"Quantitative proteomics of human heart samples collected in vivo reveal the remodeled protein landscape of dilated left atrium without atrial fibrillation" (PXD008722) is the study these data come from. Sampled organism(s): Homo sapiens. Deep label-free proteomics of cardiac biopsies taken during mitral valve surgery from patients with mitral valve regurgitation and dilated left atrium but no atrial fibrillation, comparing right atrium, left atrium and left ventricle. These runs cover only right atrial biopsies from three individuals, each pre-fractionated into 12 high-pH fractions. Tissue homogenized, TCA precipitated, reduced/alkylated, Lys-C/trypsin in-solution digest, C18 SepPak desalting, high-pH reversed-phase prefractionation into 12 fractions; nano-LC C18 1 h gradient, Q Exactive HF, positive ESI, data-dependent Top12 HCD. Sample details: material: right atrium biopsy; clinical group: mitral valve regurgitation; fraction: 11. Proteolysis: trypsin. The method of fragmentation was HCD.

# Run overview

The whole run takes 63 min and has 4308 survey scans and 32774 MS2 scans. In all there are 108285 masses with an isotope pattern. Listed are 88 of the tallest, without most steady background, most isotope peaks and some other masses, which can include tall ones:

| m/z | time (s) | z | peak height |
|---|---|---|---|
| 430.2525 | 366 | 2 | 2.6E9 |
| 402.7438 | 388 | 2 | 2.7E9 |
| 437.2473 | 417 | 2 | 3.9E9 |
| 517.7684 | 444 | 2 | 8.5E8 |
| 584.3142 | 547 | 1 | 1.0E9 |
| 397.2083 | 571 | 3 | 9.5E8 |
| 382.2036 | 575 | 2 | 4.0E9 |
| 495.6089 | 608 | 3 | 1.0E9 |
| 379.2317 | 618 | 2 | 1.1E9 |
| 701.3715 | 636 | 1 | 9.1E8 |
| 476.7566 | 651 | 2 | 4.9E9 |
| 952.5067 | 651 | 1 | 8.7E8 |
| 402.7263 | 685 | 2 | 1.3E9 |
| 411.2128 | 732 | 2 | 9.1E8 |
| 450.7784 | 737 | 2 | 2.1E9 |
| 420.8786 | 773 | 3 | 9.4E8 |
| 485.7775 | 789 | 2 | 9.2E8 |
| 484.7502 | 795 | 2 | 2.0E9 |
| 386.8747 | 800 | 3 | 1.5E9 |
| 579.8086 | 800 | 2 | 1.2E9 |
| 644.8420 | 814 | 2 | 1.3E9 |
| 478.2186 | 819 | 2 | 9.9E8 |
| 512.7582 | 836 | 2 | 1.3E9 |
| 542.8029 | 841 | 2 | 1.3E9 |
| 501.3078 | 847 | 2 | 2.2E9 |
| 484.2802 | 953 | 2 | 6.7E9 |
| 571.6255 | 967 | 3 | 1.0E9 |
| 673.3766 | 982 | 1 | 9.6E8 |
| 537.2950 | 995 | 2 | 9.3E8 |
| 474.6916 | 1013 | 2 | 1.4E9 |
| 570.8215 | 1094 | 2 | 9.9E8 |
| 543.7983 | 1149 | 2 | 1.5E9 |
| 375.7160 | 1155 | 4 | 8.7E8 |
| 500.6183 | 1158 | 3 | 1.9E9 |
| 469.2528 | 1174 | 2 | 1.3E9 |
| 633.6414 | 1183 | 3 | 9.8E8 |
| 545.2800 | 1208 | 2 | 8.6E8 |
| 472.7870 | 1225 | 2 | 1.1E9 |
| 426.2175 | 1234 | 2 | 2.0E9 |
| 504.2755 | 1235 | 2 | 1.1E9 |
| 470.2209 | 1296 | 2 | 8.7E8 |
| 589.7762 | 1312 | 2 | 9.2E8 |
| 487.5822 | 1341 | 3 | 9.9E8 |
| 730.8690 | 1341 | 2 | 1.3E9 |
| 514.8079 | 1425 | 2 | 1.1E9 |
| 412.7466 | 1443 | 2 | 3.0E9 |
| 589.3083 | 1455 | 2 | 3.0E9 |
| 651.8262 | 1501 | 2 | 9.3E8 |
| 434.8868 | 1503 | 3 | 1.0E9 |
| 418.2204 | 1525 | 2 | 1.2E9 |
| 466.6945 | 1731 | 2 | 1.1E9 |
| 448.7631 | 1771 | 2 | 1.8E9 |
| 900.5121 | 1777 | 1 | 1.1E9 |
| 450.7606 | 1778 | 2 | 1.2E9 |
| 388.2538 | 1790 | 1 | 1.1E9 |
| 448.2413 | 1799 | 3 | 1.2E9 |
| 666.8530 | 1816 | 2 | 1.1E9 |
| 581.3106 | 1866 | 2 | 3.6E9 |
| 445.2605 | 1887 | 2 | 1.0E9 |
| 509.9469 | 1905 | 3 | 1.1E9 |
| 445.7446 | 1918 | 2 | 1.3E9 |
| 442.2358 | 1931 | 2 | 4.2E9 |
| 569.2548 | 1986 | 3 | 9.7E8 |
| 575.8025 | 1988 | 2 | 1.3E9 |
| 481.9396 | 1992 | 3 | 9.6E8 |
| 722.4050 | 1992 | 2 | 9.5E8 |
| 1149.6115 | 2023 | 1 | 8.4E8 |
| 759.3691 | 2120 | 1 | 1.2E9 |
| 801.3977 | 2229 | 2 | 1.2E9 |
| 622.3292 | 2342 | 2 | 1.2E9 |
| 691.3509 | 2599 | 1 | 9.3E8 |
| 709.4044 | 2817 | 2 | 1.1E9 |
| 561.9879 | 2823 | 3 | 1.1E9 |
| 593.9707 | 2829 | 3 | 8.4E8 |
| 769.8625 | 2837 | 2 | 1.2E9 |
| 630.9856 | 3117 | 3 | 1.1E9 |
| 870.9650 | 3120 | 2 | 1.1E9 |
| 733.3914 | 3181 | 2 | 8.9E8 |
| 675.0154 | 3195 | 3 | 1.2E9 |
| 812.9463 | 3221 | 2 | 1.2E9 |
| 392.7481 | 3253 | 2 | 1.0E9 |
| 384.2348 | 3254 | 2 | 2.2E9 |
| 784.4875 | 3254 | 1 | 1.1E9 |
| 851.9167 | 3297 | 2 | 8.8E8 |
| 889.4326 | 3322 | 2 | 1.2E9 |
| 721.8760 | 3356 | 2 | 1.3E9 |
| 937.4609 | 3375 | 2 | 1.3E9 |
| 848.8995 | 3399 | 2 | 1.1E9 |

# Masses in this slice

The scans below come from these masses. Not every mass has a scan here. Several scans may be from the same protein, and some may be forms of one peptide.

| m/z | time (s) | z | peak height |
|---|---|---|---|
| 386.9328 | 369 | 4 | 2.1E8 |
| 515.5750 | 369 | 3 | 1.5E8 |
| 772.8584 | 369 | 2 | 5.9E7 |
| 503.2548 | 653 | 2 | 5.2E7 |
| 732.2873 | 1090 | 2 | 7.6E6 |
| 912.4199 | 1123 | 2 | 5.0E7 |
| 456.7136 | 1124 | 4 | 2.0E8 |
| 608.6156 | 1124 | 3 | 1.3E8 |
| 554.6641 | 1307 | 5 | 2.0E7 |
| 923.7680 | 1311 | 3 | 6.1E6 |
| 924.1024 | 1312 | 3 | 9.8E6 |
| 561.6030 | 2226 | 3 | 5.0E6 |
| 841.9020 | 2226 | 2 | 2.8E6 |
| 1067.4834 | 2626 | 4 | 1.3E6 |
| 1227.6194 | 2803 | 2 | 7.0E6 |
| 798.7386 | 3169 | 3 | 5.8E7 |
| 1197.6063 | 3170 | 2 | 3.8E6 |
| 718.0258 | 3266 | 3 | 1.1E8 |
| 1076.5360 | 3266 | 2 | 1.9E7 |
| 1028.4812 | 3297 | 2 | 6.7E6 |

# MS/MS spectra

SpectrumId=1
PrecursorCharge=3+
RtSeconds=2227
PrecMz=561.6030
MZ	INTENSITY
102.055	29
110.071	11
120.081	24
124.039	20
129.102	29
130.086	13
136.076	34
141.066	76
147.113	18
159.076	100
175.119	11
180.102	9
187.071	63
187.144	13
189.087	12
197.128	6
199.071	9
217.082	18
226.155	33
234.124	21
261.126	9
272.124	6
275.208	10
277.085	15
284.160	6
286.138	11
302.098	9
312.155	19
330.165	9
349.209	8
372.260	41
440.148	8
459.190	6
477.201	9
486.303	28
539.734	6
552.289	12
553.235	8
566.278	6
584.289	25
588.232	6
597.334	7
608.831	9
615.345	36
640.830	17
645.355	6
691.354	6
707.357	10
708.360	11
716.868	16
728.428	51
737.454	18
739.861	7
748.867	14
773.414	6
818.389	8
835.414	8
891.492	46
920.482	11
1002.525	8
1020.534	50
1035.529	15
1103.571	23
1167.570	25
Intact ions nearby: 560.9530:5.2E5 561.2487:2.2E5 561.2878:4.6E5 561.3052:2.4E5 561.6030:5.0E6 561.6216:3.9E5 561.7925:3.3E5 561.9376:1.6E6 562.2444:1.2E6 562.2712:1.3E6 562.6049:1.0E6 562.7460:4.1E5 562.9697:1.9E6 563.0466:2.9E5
Annotation: 147.113 = y1, 275.208 = y2, 372.260 = y3, 486.303 = y4, 615.345 = y5, 728.428 = y6, 891.492 = y7, 1020.534 = y8, 1167.570 = y9, 584.289 = y9++, 640.830 = y10++, 691.354 = y11++, 748.867 = y12++, 187.071 = b2, 302.098 = b3, 129.102 = y1-H2O, 130.086 = y1-NH3, 597.334 = y5-H2O, 1002.525 = y8-H2O, 1103.571 = y9-CH4SO, 552.289 = y9-CH4SO++, 608.831 = y10-CH4SO++, 716.868 = y12-CH4SO++, 739.861 = y12-H2O++, 159.076 = a2, 189.087 = internal DT-CO, 199.071 = internal DT-H2O, 217.082 = internal DT, 226.155 = internal PK, 261.126 = internal LM[Oxidation], 277.085 = internal M[Oxidation]E, 312.155 = internal DTL-H2O, 330.165 = internal DTL, 440.148 = internal M[Oxidation]EY, 477.201 = internal DTLM[Oxidation], 553.235 = internal LM[Oxidation]EY, 102.055 = imm. E, 136.076 = imm. Y
Best hit: GEDTLM[Oxidation]EYLENPKK [99%]
From: Cytochrome c (CYCS, P99999)

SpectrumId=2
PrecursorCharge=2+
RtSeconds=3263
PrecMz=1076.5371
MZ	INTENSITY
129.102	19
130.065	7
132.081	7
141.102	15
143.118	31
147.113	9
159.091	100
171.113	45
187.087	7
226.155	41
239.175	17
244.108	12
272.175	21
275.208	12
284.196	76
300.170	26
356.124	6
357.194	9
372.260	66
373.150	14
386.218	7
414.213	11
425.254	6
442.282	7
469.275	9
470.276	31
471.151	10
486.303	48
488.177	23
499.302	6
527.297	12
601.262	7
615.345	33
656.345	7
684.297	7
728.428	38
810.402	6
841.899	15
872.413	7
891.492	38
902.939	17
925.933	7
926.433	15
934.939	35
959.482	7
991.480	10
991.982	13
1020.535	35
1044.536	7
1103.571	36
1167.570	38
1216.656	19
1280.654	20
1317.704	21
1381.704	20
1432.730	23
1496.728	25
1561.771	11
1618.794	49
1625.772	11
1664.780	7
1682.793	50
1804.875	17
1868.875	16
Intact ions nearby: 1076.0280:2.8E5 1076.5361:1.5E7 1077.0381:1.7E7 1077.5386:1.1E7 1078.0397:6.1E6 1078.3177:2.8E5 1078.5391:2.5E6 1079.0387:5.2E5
Against scan 1, this peptide measures about 469.27 Da heavier. Shared peaks include that scan's y2, y3, y4, y5, y6, y7, y8 and y9. Moved by the same mass: scan 1's b2 to 656.345 (b6 here).
Annotation: 147.113 = y1, 275.208 = y2, 372.260 = y3, 486.303 = y4, 615.345 = y5, 728.428 = y6, 891.492 = y7, 1020.535 = y8, 1167.570 = y9, 1280.654 = y10, 1381.704 = y11, 1496.728 = y12, 1625.772 = y13, 1682.793 = y14, 841.899 = y14++, 1868.875 = y15, 934.939 = y15++, 991.480 = y16++, 171.113 = b2, 284.196 = b3, 470.276 = b4, 527.297 = b5, 656.345 = b6, 872.413 = b8, 129.102 = y1-H2O, 469.275 = y4-NH3, 1103.571 = y9-CH4SO, 1216.656 = y10-CH4SO, 1317.704 = y11-CH4SO, 1432.730 = y12-CH4SO, 1561.771 = y13-CH4SO, 1618.794 = y14-CH4SO, 1664.780 = y14-H2O, 1804.875 = y15-CH4SO, 902.939 = y15-CH4SO++, 925.933 = y15-H2O++, 926.433 = y15-NH3++, 959.482 = y16-CH4SO++, 143.118 = a2, 442.282 = a4, 499.302 = a5, 1044.536 = precursor-CH4SO++, 226.155 = internal PK, 244.108 = internal WG, 272.175 = internal IW-CO, 300.170 = internal IW, 357.194 = internal IWG, 373.150 = internal WGE, 488.177 = internal WGED, 159.091 = imm. W, 991.982 = y16++ isotope
Best hit: GIIWGEDTLM[Oxidation]EYLENPKK [99%]
From: Cytochrome c (CYCS, P99999)

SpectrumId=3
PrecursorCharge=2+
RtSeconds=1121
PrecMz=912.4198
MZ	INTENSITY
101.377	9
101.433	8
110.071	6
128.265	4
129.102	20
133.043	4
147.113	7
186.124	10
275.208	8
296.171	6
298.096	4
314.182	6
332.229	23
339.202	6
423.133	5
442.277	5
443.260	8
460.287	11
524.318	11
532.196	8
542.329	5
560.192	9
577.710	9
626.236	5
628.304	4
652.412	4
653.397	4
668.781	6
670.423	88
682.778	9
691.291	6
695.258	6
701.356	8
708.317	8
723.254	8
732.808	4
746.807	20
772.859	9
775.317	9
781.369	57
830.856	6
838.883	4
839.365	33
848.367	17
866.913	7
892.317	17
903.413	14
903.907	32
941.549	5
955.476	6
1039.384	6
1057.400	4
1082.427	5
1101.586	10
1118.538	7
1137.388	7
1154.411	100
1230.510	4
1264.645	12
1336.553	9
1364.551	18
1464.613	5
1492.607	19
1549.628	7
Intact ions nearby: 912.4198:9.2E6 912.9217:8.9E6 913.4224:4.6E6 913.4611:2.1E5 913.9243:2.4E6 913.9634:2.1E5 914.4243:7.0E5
Annotation: 147.113 = y1, 275.208 = y2, 332.229 = y3, 460.287 = y4, 670.423 = y6, 941.549 = y8, 1101.586 = y9, 1264.645 = y10, 701.356 = y11++, 781.369 = y12++, 838.883 = y13++, 423.133 = b3, 560.192 = b4, 723.254 = b5, 1039.384 = b7, 1154.411 = b8, 577.710 = b8++, 626.236 = b9++, 1364.551 = b10, 682.778 = b10++, 1492.607 = b11, 746.807 = b11++, 1549.628 = b12, 775.317 = b12++, 839.365 = b13++, 129.102 = y1-H2O, 442.277 = y4-H2O, 443.260 = y4-NH3, 653.397 = y6-NH3, 772.859 = y12-NH3++, 1137.388 = b8-NH3, 830.856 = b13-NH3++, 532.196 = a4, 695.258 = a5, 1336.553 = a10, 1464.613 = a11, 903.413 = precursor-H2O++, 903.907 = precursor-NH3++, 186.124 = internal GK, 298.096 = internal C[Carbamidomethyl]H, 314.182 = internal QGK, 339.202 = internal PLQ, 524.318 = internal PLQGK, 110.071 = imm. H, 133.043 = imm. C(cam)
Best hit: FDC[Carbamidomethyl]HYC[Carbamidomethyl]RDPLQGKK [99%]
From: Isoform 5 of Four and a half LIM domains protein 1 (FHL1, Q13642-5) (or a close relative)

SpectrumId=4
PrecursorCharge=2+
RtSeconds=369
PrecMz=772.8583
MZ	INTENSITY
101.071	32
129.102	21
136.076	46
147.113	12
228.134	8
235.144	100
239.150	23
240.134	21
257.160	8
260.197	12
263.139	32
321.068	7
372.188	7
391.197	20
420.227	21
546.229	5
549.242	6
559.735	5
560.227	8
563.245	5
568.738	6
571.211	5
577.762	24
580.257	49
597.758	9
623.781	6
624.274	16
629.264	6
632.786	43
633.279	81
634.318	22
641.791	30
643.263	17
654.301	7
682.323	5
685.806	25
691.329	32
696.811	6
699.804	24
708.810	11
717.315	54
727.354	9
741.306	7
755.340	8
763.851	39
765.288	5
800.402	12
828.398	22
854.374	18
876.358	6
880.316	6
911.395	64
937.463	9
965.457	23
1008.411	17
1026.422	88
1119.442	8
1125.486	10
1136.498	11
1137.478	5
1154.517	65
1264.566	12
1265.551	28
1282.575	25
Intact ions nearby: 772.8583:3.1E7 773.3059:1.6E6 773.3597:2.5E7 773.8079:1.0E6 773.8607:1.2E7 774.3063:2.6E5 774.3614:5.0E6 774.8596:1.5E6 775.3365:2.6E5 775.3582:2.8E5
Annotation: 147.113 = y1, 260.197 = y2, 420.227 = y3, 580.257 = y4, 717.315 = y5, 854.374 = y6, 911.395 = y7, 1026.422 = y8, 1154.517 = y9, 577.762 = y9++, 1282.575 = y10, 641.791 = y10++, 263.139 = b2, 391.197 = b3, 634.318 = b5, 828.398 = b7, 965.457 = b8, 1125.486 = b9, 563.245 = b9++, 643.263 = b10++, 699.804 = b11++, 129.102 = y1-H2O, 1008.411 = y8-H2O, 1136.498 = y9-H2O, 1264.566 = y10-H2O, 1265.551 = y10-NH3, 632.786 = y10-H2O++, 633.279 = y10-NH3++, 682.323 = y11-H2O++, 235.144 = a2, 800.402 = a7, 937.463 = a8, 763.851 = precursor-H2O++, 228.134 = internal VQ, 257.160 = internal QK, 321.068 = internal C[Carbamidomethyl]C[Carbamidomethyl], 372.188 = internal QKD, 571.211 = internal HC[Carbamidomethyl]C[Carbamidomethyl]L, 101.071 = imm. Q, 136.076 = imm. Y
Best hit: YVQKDGHHC[Carbamidomethyl]C[Carbamidomethyl]LK [99%]
From: Isoform 5 of Four and a half LIM domains protein 1 (FHL1, Q13642-5) (or a close relative)

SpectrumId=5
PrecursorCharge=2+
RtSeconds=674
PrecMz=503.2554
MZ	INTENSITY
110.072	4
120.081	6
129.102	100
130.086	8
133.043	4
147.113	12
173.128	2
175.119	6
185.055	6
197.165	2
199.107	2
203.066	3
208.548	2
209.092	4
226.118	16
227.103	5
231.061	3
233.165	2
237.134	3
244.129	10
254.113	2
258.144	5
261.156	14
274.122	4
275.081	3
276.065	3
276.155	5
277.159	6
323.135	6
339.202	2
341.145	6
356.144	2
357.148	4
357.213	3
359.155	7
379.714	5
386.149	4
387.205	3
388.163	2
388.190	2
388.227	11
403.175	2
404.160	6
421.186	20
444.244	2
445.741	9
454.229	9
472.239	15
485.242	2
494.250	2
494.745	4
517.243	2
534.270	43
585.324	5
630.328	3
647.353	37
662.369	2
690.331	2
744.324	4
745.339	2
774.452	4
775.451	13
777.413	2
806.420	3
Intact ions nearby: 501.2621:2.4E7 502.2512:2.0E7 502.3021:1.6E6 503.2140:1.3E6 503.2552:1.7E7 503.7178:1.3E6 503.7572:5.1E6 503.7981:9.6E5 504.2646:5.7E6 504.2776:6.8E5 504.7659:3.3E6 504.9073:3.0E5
Annotation: 147.113 = y1, 261.156 = y2, 421.186 = y3, 534.270 = y4, 647.353 = y5, 775.451 = y6, 388.227 = y6++, 445.741 = y7++, 231.061 = b2, 359.155 = b3, 472.239 = b4, 585.324 = b5, 129.102 = y1-H2O, 130.086 = y1-NH3, 244.129 = y2-NH3, 403.175 = y3-H2O, 404.160 = y3-NH3, 517.243 = y4-NH3, 630.328 = y5-NH3, 379.714 = y6-NH3++, 341.145 = b3-H2O, 454.229 = b4-H2O, 203.066 = a2, 444.244 = a4, 494.250 = precursor-H2O++, 494.745 = precursor-NH3++, 274.122 = internal LC[Carbamidomethyl], 275.081 = internal C[Carbamidomethyl]N, 357.213 = internal N[Deamidated]KI, 387.205 = internal ILC[Carbamidomethyl], 388.163 = internal LC[Carbamidomethyl]N, 133.043 = imm. C(cam)
Best hit: DN[Deamidated]KILC[Carbamidomethyl]NK [99%]
From: Isoform 5 of Four and a half LIM domains protein 1 (FHL1, Q13642-5) (or a close relative)

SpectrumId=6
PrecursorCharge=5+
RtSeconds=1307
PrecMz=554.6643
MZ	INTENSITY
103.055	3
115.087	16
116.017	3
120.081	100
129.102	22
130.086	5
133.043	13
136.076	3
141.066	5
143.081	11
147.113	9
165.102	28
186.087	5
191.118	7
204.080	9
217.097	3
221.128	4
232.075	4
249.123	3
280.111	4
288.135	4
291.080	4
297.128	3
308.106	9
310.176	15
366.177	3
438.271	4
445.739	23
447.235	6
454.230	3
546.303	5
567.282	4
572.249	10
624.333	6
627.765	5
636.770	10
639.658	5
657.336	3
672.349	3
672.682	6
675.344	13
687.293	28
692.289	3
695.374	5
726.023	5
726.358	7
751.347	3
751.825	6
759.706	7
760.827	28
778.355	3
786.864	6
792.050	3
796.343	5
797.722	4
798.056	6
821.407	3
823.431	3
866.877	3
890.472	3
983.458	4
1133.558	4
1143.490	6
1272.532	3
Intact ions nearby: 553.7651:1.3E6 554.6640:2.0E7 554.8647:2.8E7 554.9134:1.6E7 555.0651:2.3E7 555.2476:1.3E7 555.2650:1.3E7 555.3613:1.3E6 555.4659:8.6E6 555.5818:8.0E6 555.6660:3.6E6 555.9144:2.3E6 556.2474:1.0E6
Annotation: 147.113 = y1, 310.176 = y2, 447.235 = y3, 546.303 = y4, 675.344 = y5, 890.472 = y7, 445.739 = y7++, 1133.558 = y10, 567.282 = y10++, 672.349 = y12++, 639.658 = y16+++, 672.682 = y17+++, 726.023 = y18+++, 759.706 = y19+++, 797.722 = y20+++, 821.407 = y21+++, 308.106 = b2, 129.102 = y1-H2O, 130.086 = y1-NH3, 657.336 = y5-H2O, 280.111 = a2, 186.087 = internal AN, 204.080 = internal C[Carbamidomethyl]A-CO, 232.075 = internal C[Carbamidomethyl]A, 366.177 = internal EVH, 454.230 = internal PIGAD, 120.081 = imm. F, 133.043 = imm. C(cam), 136.076 = imm. Y, 726.358 = y18+++ isotope, 798.056 = y20+++ isotope
Best hit: FC[Carbamidomethyl]ANTC[Carbamidomethyl]VEC[Carbamidomethyl]RKPIGADSKEVHYK [99%]
From: Isoform 5 of Four and a half LIM domains protein 1 (FHL1, Q13642-5) (or a close relative)

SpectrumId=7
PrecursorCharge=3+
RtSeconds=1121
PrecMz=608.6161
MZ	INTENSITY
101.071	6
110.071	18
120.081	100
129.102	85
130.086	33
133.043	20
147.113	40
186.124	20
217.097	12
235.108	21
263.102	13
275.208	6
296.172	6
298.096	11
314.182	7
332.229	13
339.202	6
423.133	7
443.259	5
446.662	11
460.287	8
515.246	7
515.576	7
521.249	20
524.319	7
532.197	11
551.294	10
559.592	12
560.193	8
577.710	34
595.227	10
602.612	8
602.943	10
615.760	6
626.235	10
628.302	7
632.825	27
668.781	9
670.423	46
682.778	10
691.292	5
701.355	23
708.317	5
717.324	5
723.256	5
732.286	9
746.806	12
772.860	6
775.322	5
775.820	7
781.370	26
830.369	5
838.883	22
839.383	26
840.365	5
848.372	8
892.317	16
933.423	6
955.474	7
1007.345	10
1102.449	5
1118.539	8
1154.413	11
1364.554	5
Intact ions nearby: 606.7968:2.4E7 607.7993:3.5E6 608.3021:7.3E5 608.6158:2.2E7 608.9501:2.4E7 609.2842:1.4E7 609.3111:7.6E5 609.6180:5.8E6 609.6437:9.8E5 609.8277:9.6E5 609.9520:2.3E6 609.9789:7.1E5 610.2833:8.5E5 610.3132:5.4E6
The same neutral mass as scan 3, in a different charge state and at about the same time. Shared peaks include scan 3's y1, y2, y3, y4, y6, y11++, y12++ and y13++.
Annotation: 147.113 = y1, 275.208 = y2, 332.229 = y3, 460.287 = y4, 670.423 = y6, 551.294 = y9++, 632.825 = y10++, 701.355 = y11++, 781.370 = y12++, 521.249 = y12+++, 838.883 = y13++, 559.592 = y13+++, 263.102 = b2, 423.133 = b3, 560.193 = b4, 723.256 = b5, 1154.413 = b8, 577.710 = b8++, 626.235 = b9++, 1364.554 = b10, 682.778 = b10++, 746.806 = b11++, 775.322 = b12++, 129.102 = y1-H2O, 130.086 = y1-NH3, 443.259 = y4-NH3, 772.860 = y12-NH3++, 235.108 = a2, 532.197 = a4, 602.612 = precursor-H2O+++, 602.943 = precursor-NH3+++, 186.124 = internal GK, 298.096 = internal C[Carbamidomethyl]H, 314.182 = internal QGK, 339.202 = internal PLQ, 524.319 = internal PLQGK, 595.227 = internal YC[Carbamidomethyl]RD, 101.071 = imm. Q, 110.071 = imm. H, 120.081 = imm. F, 133.043 = imm. C(cam), 775.820 = b12++ isotope, 839.383 = y13++ isotope
Best hit: FDC[Carbamidomethyl]HYC[Carbamidomethyl]RDPLQGKK [99%]
From: Isoform 5 of Four and a half LIM domains protein 1 (FHL1, Q13642-5) (or a close relative)

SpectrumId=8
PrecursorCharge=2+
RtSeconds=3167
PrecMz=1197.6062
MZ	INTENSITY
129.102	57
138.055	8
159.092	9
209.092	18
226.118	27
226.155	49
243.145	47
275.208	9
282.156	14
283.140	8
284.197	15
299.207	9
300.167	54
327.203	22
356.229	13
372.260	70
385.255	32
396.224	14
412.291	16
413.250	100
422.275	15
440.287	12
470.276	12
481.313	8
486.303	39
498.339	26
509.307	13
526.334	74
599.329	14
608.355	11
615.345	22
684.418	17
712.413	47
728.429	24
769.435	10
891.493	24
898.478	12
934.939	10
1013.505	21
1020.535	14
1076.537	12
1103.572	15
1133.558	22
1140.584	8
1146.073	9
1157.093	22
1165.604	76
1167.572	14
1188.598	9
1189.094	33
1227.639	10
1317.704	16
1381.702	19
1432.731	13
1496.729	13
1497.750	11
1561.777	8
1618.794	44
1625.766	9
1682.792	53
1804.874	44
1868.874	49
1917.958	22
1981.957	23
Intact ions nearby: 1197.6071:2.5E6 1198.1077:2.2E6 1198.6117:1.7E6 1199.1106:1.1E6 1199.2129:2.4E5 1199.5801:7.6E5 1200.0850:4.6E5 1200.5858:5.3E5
Against scan 2, the neutral mass is about 242.14 Da heavier. The peaks in common include scan 2's y8, y9, y11, y12, y13, y14, y15 and y15++. Moved by the same mass: that scan's b2 to 413.250 (b4 here), b3 to 526.334 (b5 here), b4 to 712.413 (b6 here), b5 to 769.435 (b7 here), b6 to 898.478 (b8 here).
Annotation: 275.208 = y2, 372.260 = y3, 486.303 = y4, 615.345 = y5, 728.429 = y6, 891.493 = y7, 1020.535 = y8, 1167.572 = y9, 1381.702 = y11, 1496.729 = y12, 1625.766 = y13, 1682.792 = y14, 1868.874 = y15, 934.939 = y15++, 1981.957 = y16, 1076.537 = y18++, 1140.584 = y19++, 243.145 = b2, 300.167 = b3, 413.250 = b4, 526.334 = b5, 712.413 = b6, 769.435 = b7, 898.478 = b8, 1013.505 = b9, 1227.639 = b11, 129.102 = y1-H2O, 1103.572 = y9-CH4SO, 1317.704 = y11-CH4SO, 1432.731 = y12-CH4SO, 1561.777 = y13-CH4SO, 1618.794 = y14-CH4SO, 1804.874 = y15-CH4SO, 1917.958 = y16-CH4SO, 226.118 = b2-NH3, 282.156 = b3-H2O, 283.140 = b3-NH3, 396.224 = b4-NH3, 509.307 = b5-NH3, 385.255 = a4, 498.339 = a5, 684.418 = a6, 1165.604 = precursor-CH4SO++, 1188.598 = precursor-H2O++, 1189.094 = precursor-NH3++, 226.155 = internal PK, 284.197 = internal GII, 299.207 = internal KGI, 412.291 = internal KGII, 470.276 = internal GIIW, 159.092 = imm. W
Best hit: NKGIIWGEDTLM[Oxidation]EYLENPKK [99%]
From: Cytochrome c (CYCS, P99999)

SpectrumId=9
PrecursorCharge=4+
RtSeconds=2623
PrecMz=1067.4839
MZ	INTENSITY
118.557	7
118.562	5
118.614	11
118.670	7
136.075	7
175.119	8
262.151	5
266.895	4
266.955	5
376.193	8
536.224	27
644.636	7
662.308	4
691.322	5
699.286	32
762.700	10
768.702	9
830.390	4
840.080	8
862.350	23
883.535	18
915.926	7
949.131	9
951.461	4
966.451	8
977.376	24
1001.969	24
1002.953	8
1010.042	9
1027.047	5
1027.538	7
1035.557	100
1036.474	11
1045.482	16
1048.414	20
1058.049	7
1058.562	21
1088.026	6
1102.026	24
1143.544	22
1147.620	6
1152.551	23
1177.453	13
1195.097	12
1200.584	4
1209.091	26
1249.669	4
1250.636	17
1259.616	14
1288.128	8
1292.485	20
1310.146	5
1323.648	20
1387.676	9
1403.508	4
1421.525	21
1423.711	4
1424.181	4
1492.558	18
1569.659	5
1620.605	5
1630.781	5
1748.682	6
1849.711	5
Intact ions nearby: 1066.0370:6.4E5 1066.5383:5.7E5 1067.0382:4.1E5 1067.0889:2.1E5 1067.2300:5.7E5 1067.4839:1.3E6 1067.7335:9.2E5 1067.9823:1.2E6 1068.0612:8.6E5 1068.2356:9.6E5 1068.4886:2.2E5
Annotation: 175.119 = y1, 262.151 = y2, 376.193 = y3, 536.224 = y4, 699.286 = y5, 862.350 = y6, 977.376 = y7, 1048.414 = y8, 1177.453 = y9, 1292.485 = y10, 1421.525 = y11, 1492.558 = y12, 1748.682 = y15, 1849.711 = y16, 951.461 = b9, 830.390 = b16++, 915.926 = b18++, 966.451 = b19++, 644.636 = b19+++, 1001.969 = b20++, 1045.482 = b21++, 1102.026 = b22++, 1152.551 = b23++, 768.702 = b23+++, 1209.091 = b24++, 1259.616 = b25++, 840.080 = b25+++, 1288.128 = b26++, 1323.648 = b27++, 1387.676 = b28++, 949.131 = b29+++, 1403.508 = y11-H2O, 1036.474 = b21-H2O++, 1143.544 = b23-H2O++, 1200.584 = b24-NH3++, 136.075 = imm. Y
Best hit: NNRPSGIPDRFSGSSSGNTASLTITGAQAEDEADYYC[Carbamidomethyl]NSR with an M+1 precursor [99%]
From: Immunoglobulin lambda variable 3-19 (IGLV3-19, P01714)

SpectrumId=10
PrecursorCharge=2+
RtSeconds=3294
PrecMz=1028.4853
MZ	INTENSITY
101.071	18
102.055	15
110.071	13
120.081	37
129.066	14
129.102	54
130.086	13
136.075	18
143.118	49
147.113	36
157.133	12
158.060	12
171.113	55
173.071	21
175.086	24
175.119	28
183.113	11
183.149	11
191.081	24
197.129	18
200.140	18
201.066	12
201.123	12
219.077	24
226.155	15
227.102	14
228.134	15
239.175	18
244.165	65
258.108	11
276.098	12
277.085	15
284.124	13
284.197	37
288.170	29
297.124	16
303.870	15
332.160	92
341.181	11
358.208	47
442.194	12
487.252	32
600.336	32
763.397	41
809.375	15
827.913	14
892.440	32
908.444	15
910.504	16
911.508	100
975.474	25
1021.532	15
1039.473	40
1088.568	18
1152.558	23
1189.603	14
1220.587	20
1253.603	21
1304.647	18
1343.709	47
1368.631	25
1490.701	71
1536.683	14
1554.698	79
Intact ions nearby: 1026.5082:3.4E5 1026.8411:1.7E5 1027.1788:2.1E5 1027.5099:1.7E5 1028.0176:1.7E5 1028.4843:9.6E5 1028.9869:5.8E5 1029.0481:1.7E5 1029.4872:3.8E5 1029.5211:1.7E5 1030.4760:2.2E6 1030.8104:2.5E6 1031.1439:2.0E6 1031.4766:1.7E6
Relative to scan 2, the neutral mass is about 96.10 Da lighter. The peaks in common include scan 2's b2, b3 and y1.
Annotation: 147.113 = y1, 244.165 = y2, 358.208 = y3, 487.252 = y4, 600.336 = y5, 763.397 = y6, 892.440 = y7, 1039.473 = y8, 1152.558 = y9, 1253.603 = y10, 1368.631 = y11, 1554.698 = y13, 171.113 = b2, 284.197 = b3, 129.102 = y1-H2O, 130.086 = y1-NH3, 226.155 = y2-H2O, 341.181 = y3-NH3, 975.474 = y8-CH4SO, 1088.568 = y9-CH4SO, 1189.603 = y10-CH4SO, 1490.701 = y13-CH4SO, 1536.683 = y13-H2O, 143.118 = a2, 102.055 = imm. E, 136.075 = imm. Y
Best hit: GIIW[Dioxidation]GEDTLM[Oxidation]EYLENPK [90%]
From: Cytochrome c (CYCS, P99999)

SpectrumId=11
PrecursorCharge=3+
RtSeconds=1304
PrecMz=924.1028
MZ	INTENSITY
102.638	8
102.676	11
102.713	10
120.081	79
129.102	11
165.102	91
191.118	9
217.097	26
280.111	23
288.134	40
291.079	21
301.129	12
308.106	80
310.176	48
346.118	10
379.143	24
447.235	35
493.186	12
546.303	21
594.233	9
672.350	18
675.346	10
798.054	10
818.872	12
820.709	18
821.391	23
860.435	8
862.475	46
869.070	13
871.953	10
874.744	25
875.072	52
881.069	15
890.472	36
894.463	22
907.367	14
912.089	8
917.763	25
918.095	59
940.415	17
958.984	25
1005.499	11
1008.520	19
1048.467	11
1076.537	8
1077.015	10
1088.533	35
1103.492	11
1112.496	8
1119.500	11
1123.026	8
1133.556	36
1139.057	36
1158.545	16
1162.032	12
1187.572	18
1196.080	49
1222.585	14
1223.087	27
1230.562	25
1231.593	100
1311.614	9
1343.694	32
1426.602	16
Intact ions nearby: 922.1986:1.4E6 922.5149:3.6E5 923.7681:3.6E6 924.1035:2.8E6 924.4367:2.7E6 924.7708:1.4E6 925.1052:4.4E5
Annotation: 310.176 = y2, 447.235 = y3, 546.303 = y4, 675.346 = y5, 890.472 = y7, 1005.499 = y8, 1076.537 = y9, 1133.556 = y10, 1343.694 = y12, 672.350 = y12++, 894.463 = y15++, 958.984 = y16++, 1008.520 = y17++, 1088.533 = y18++, 1139.057 = y19++, 1196.080 = y20++, 1231.593 = y21++, 1311.614 = y22++, 874.744 = y22+++, 308.106 = b2, 379.143 = b3, 493.186 = b4, 594.233 = b5, 1426.602 = b11, 818.872 = b13++, 940.415 = b16++, 1112.496 = b19++, 1162.032 = b20++, 1230.562 = b21++, 129.102 = y1-H2O, 1187.572 = y20-NH3++, 1222.585 = y21-H2O++, 1223.087 = y21-NH3++, 1103.492 = b19-H2O++, 280.111 = a2, 917.763 = precursor-H2O+++, 918.095 = precursor-NH3+++, 301.129 = internal HY, 346.118 = internal C[Carbamidomethyl]AN, 120.081 = imm. F, 875.072 = y22+++ isotope
Best hit: FC[Carbamidomethyl]ANTC[Carbamidomethyl]VEC[Carbamidomethyl]RKPIGADSKEVHYK with an M+1 precursor [99%]
From: Isoform 5 of Four and a half LIM domains protein 1 (FHL1, Q13642-5) (or a close relative)

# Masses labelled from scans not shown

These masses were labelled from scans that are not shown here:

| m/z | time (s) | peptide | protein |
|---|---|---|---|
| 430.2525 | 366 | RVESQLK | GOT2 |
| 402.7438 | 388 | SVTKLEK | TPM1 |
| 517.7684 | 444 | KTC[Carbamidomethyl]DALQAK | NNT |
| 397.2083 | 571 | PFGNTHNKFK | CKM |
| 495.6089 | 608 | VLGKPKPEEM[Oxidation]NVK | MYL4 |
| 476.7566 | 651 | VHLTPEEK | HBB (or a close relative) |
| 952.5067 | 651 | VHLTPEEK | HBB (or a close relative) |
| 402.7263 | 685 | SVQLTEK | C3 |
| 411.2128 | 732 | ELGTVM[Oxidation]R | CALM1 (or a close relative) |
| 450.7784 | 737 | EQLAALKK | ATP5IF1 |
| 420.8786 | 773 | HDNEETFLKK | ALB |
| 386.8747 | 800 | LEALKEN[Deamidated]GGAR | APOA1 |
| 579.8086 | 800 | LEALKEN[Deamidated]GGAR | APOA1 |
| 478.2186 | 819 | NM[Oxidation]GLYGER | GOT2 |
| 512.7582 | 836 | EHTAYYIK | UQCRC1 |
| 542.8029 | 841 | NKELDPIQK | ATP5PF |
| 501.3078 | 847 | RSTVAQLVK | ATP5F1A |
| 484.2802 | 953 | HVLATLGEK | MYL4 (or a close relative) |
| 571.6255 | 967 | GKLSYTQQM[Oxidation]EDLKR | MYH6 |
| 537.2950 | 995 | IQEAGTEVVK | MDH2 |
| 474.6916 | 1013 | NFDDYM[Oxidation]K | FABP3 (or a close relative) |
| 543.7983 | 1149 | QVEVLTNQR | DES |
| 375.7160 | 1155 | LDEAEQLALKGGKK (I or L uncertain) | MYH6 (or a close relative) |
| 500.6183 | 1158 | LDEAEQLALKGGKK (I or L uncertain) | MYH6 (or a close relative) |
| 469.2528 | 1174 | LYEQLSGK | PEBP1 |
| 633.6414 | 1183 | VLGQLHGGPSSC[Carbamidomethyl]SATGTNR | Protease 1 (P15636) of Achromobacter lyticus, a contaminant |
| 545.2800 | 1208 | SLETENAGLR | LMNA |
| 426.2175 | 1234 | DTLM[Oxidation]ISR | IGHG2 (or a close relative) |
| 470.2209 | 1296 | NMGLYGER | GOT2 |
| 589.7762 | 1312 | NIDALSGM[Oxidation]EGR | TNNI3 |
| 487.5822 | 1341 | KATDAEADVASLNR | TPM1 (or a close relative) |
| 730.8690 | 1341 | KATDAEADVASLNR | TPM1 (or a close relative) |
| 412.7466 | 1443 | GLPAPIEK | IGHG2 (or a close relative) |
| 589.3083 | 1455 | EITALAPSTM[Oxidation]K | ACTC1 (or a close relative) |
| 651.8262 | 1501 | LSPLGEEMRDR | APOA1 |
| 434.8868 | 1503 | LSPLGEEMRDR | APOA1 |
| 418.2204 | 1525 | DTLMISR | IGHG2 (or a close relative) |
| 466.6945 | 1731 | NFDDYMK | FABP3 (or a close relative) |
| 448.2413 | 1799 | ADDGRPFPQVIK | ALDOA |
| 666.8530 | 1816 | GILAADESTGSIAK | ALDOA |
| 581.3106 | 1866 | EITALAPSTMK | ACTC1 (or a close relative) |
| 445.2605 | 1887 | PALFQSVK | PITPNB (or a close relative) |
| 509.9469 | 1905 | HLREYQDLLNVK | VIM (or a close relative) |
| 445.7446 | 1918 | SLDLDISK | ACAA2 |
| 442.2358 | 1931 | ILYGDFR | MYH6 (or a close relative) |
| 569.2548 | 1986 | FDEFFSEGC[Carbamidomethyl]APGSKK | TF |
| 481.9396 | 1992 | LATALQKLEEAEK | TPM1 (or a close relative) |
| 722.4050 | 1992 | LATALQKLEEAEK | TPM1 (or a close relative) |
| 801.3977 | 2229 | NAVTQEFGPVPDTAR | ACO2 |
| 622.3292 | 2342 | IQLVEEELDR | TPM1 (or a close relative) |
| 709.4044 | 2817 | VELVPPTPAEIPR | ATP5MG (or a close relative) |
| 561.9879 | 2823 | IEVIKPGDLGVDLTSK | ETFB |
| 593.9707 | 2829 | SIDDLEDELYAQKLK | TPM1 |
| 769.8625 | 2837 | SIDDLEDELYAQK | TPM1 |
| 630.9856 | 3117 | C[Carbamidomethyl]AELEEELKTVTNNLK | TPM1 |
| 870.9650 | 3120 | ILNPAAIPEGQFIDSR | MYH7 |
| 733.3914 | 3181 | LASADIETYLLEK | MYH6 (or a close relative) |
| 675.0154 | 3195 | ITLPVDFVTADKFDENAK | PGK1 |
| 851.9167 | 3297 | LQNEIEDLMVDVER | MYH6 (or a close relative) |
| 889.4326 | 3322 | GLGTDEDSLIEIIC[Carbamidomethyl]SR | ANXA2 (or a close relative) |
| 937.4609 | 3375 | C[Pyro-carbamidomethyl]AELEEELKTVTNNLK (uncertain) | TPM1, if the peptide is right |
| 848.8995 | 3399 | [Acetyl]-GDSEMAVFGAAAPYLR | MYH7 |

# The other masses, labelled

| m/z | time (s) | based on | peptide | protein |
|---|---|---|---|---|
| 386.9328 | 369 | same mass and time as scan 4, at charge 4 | YVQKDGHHC[Carbamidomethyl]C[Carbamidomethyl]LK | FHL1 (or a close relative) |
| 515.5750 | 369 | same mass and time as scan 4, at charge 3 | YVQKDGHHC[Carbamidomethyl]C[Carbamidomethyl]LK | FHL1 (or a close relative) |
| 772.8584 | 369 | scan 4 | YVQKDGHHC[Carbamidomethyl]C[Carbamidomethyl]LK | FHL1 (or a close relative) |
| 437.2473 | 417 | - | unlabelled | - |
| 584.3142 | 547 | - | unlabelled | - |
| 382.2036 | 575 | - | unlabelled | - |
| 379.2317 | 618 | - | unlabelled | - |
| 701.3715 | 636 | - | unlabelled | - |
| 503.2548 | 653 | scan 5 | DN[Deamidated]KILC[Carbamidomethyl]NK | FHL1 (or a close relative) |
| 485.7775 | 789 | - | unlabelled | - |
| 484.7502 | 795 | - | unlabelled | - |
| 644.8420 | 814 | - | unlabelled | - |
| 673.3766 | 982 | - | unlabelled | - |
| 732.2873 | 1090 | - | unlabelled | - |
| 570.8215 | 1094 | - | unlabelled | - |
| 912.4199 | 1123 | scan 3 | FDC[Carbamidomethyl]HYC[Carbamidomethyl]RDPLQGKK | FHL1 (or a close relative) |
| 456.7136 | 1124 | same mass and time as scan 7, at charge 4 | FDC[Carbamidomethyl]HYC[Carbamidomethyl]RDPLQGKK | FHL1 (or a close relative) |
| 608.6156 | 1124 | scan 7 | FDC[Carbamidomethyl]HYC[Carbamidomethyl]RDPLQGKK | FHL1 (or a close relative) |
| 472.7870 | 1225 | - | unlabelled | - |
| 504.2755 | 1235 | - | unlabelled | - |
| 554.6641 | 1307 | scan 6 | FC[Carbamidomethyl]ANTC[Carbamidomethyl]VEC[Carbamidomethyl]RKPIGADSKEVHYK | FHL1 (or a close relative) |
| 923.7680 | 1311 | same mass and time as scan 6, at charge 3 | FC[Carbamidomethyl]ANTC[Carbamidomethyl]VEC[Carbamidomethyl]RKPIGADSKEVHYK | FHL1 (or a close relative) |
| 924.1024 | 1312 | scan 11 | FC[Carbamidomethyl]ANTC[Carbamidomethyl]VEC[Carbamidomethyl]RKPIGADSKEVHYK with an M+1 precursor | FHL1 (or a close relative) |
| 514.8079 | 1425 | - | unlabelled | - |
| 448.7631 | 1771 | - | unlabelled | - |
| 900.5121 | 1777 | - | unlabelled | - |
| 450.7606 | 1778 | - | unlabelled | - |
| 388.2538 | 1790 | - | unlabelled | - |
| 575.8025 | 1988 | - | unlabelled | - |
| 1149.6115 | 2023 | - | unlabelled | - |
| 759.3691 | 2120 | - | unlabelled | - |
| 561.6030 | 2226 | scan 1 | GEDTLM[Oxidation]EYLENPKK | CYCS |
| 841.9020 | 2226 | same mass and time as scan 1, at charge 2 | GEDTLM[Oxidation]EYLENPKK | CYCS |
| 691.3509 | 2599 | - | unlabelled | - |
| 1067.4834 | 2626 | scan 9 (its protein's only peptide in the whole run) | NNRPSGIPDRFSGSSSGNTASLTITGAQAEDEADYYC[Carbamidomethyl]NSR with an M+1 precursor | IGLV3-19 (rests on one peptide) |
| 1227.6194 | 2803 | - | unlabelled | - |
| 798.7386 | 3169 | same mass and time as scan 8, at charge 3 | NKGIIWGEDTLM[Oxidation]EYLENPKK | CYCS |
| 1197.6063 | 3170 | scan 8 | NKGIIWGEDTLM[Oxidation]EYLENPKK | CYCS |
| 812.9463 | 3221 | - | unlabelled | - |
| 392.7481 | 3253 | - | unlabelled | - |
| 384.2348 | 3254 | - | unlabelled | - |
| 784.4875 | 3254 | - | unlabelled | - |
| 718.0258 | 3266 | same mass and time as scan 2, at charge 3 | GIIWGEDTLM[Oxidation]EYLENPKK | CYCS |
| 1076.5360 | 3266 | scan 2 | GIIWGEDTLM[Oxidation]EYLENPKK | CYCS |
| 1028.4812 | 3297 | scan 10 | GIIW[Dioxidation]GEDTLM[Oxidation]EYLENPK | CYCS |
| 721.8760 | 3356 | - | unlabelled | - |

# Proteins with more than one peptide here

- Scans 1, 2, 8 and 10: 4 peptides of Cytochrome c (CYCS, P99999). These scans cover residues 55-74 of its 105 residues.
- Scans 3, 4, 5, 6, 7 and 11: 4 peptides of Isoform 5 of Four and a half LIM domains protein 1 (FHL1, Q13642-5). These scans cover residues 21-46, 51-73 and 100-107 of its 296 residues. Each could also come from a close relative.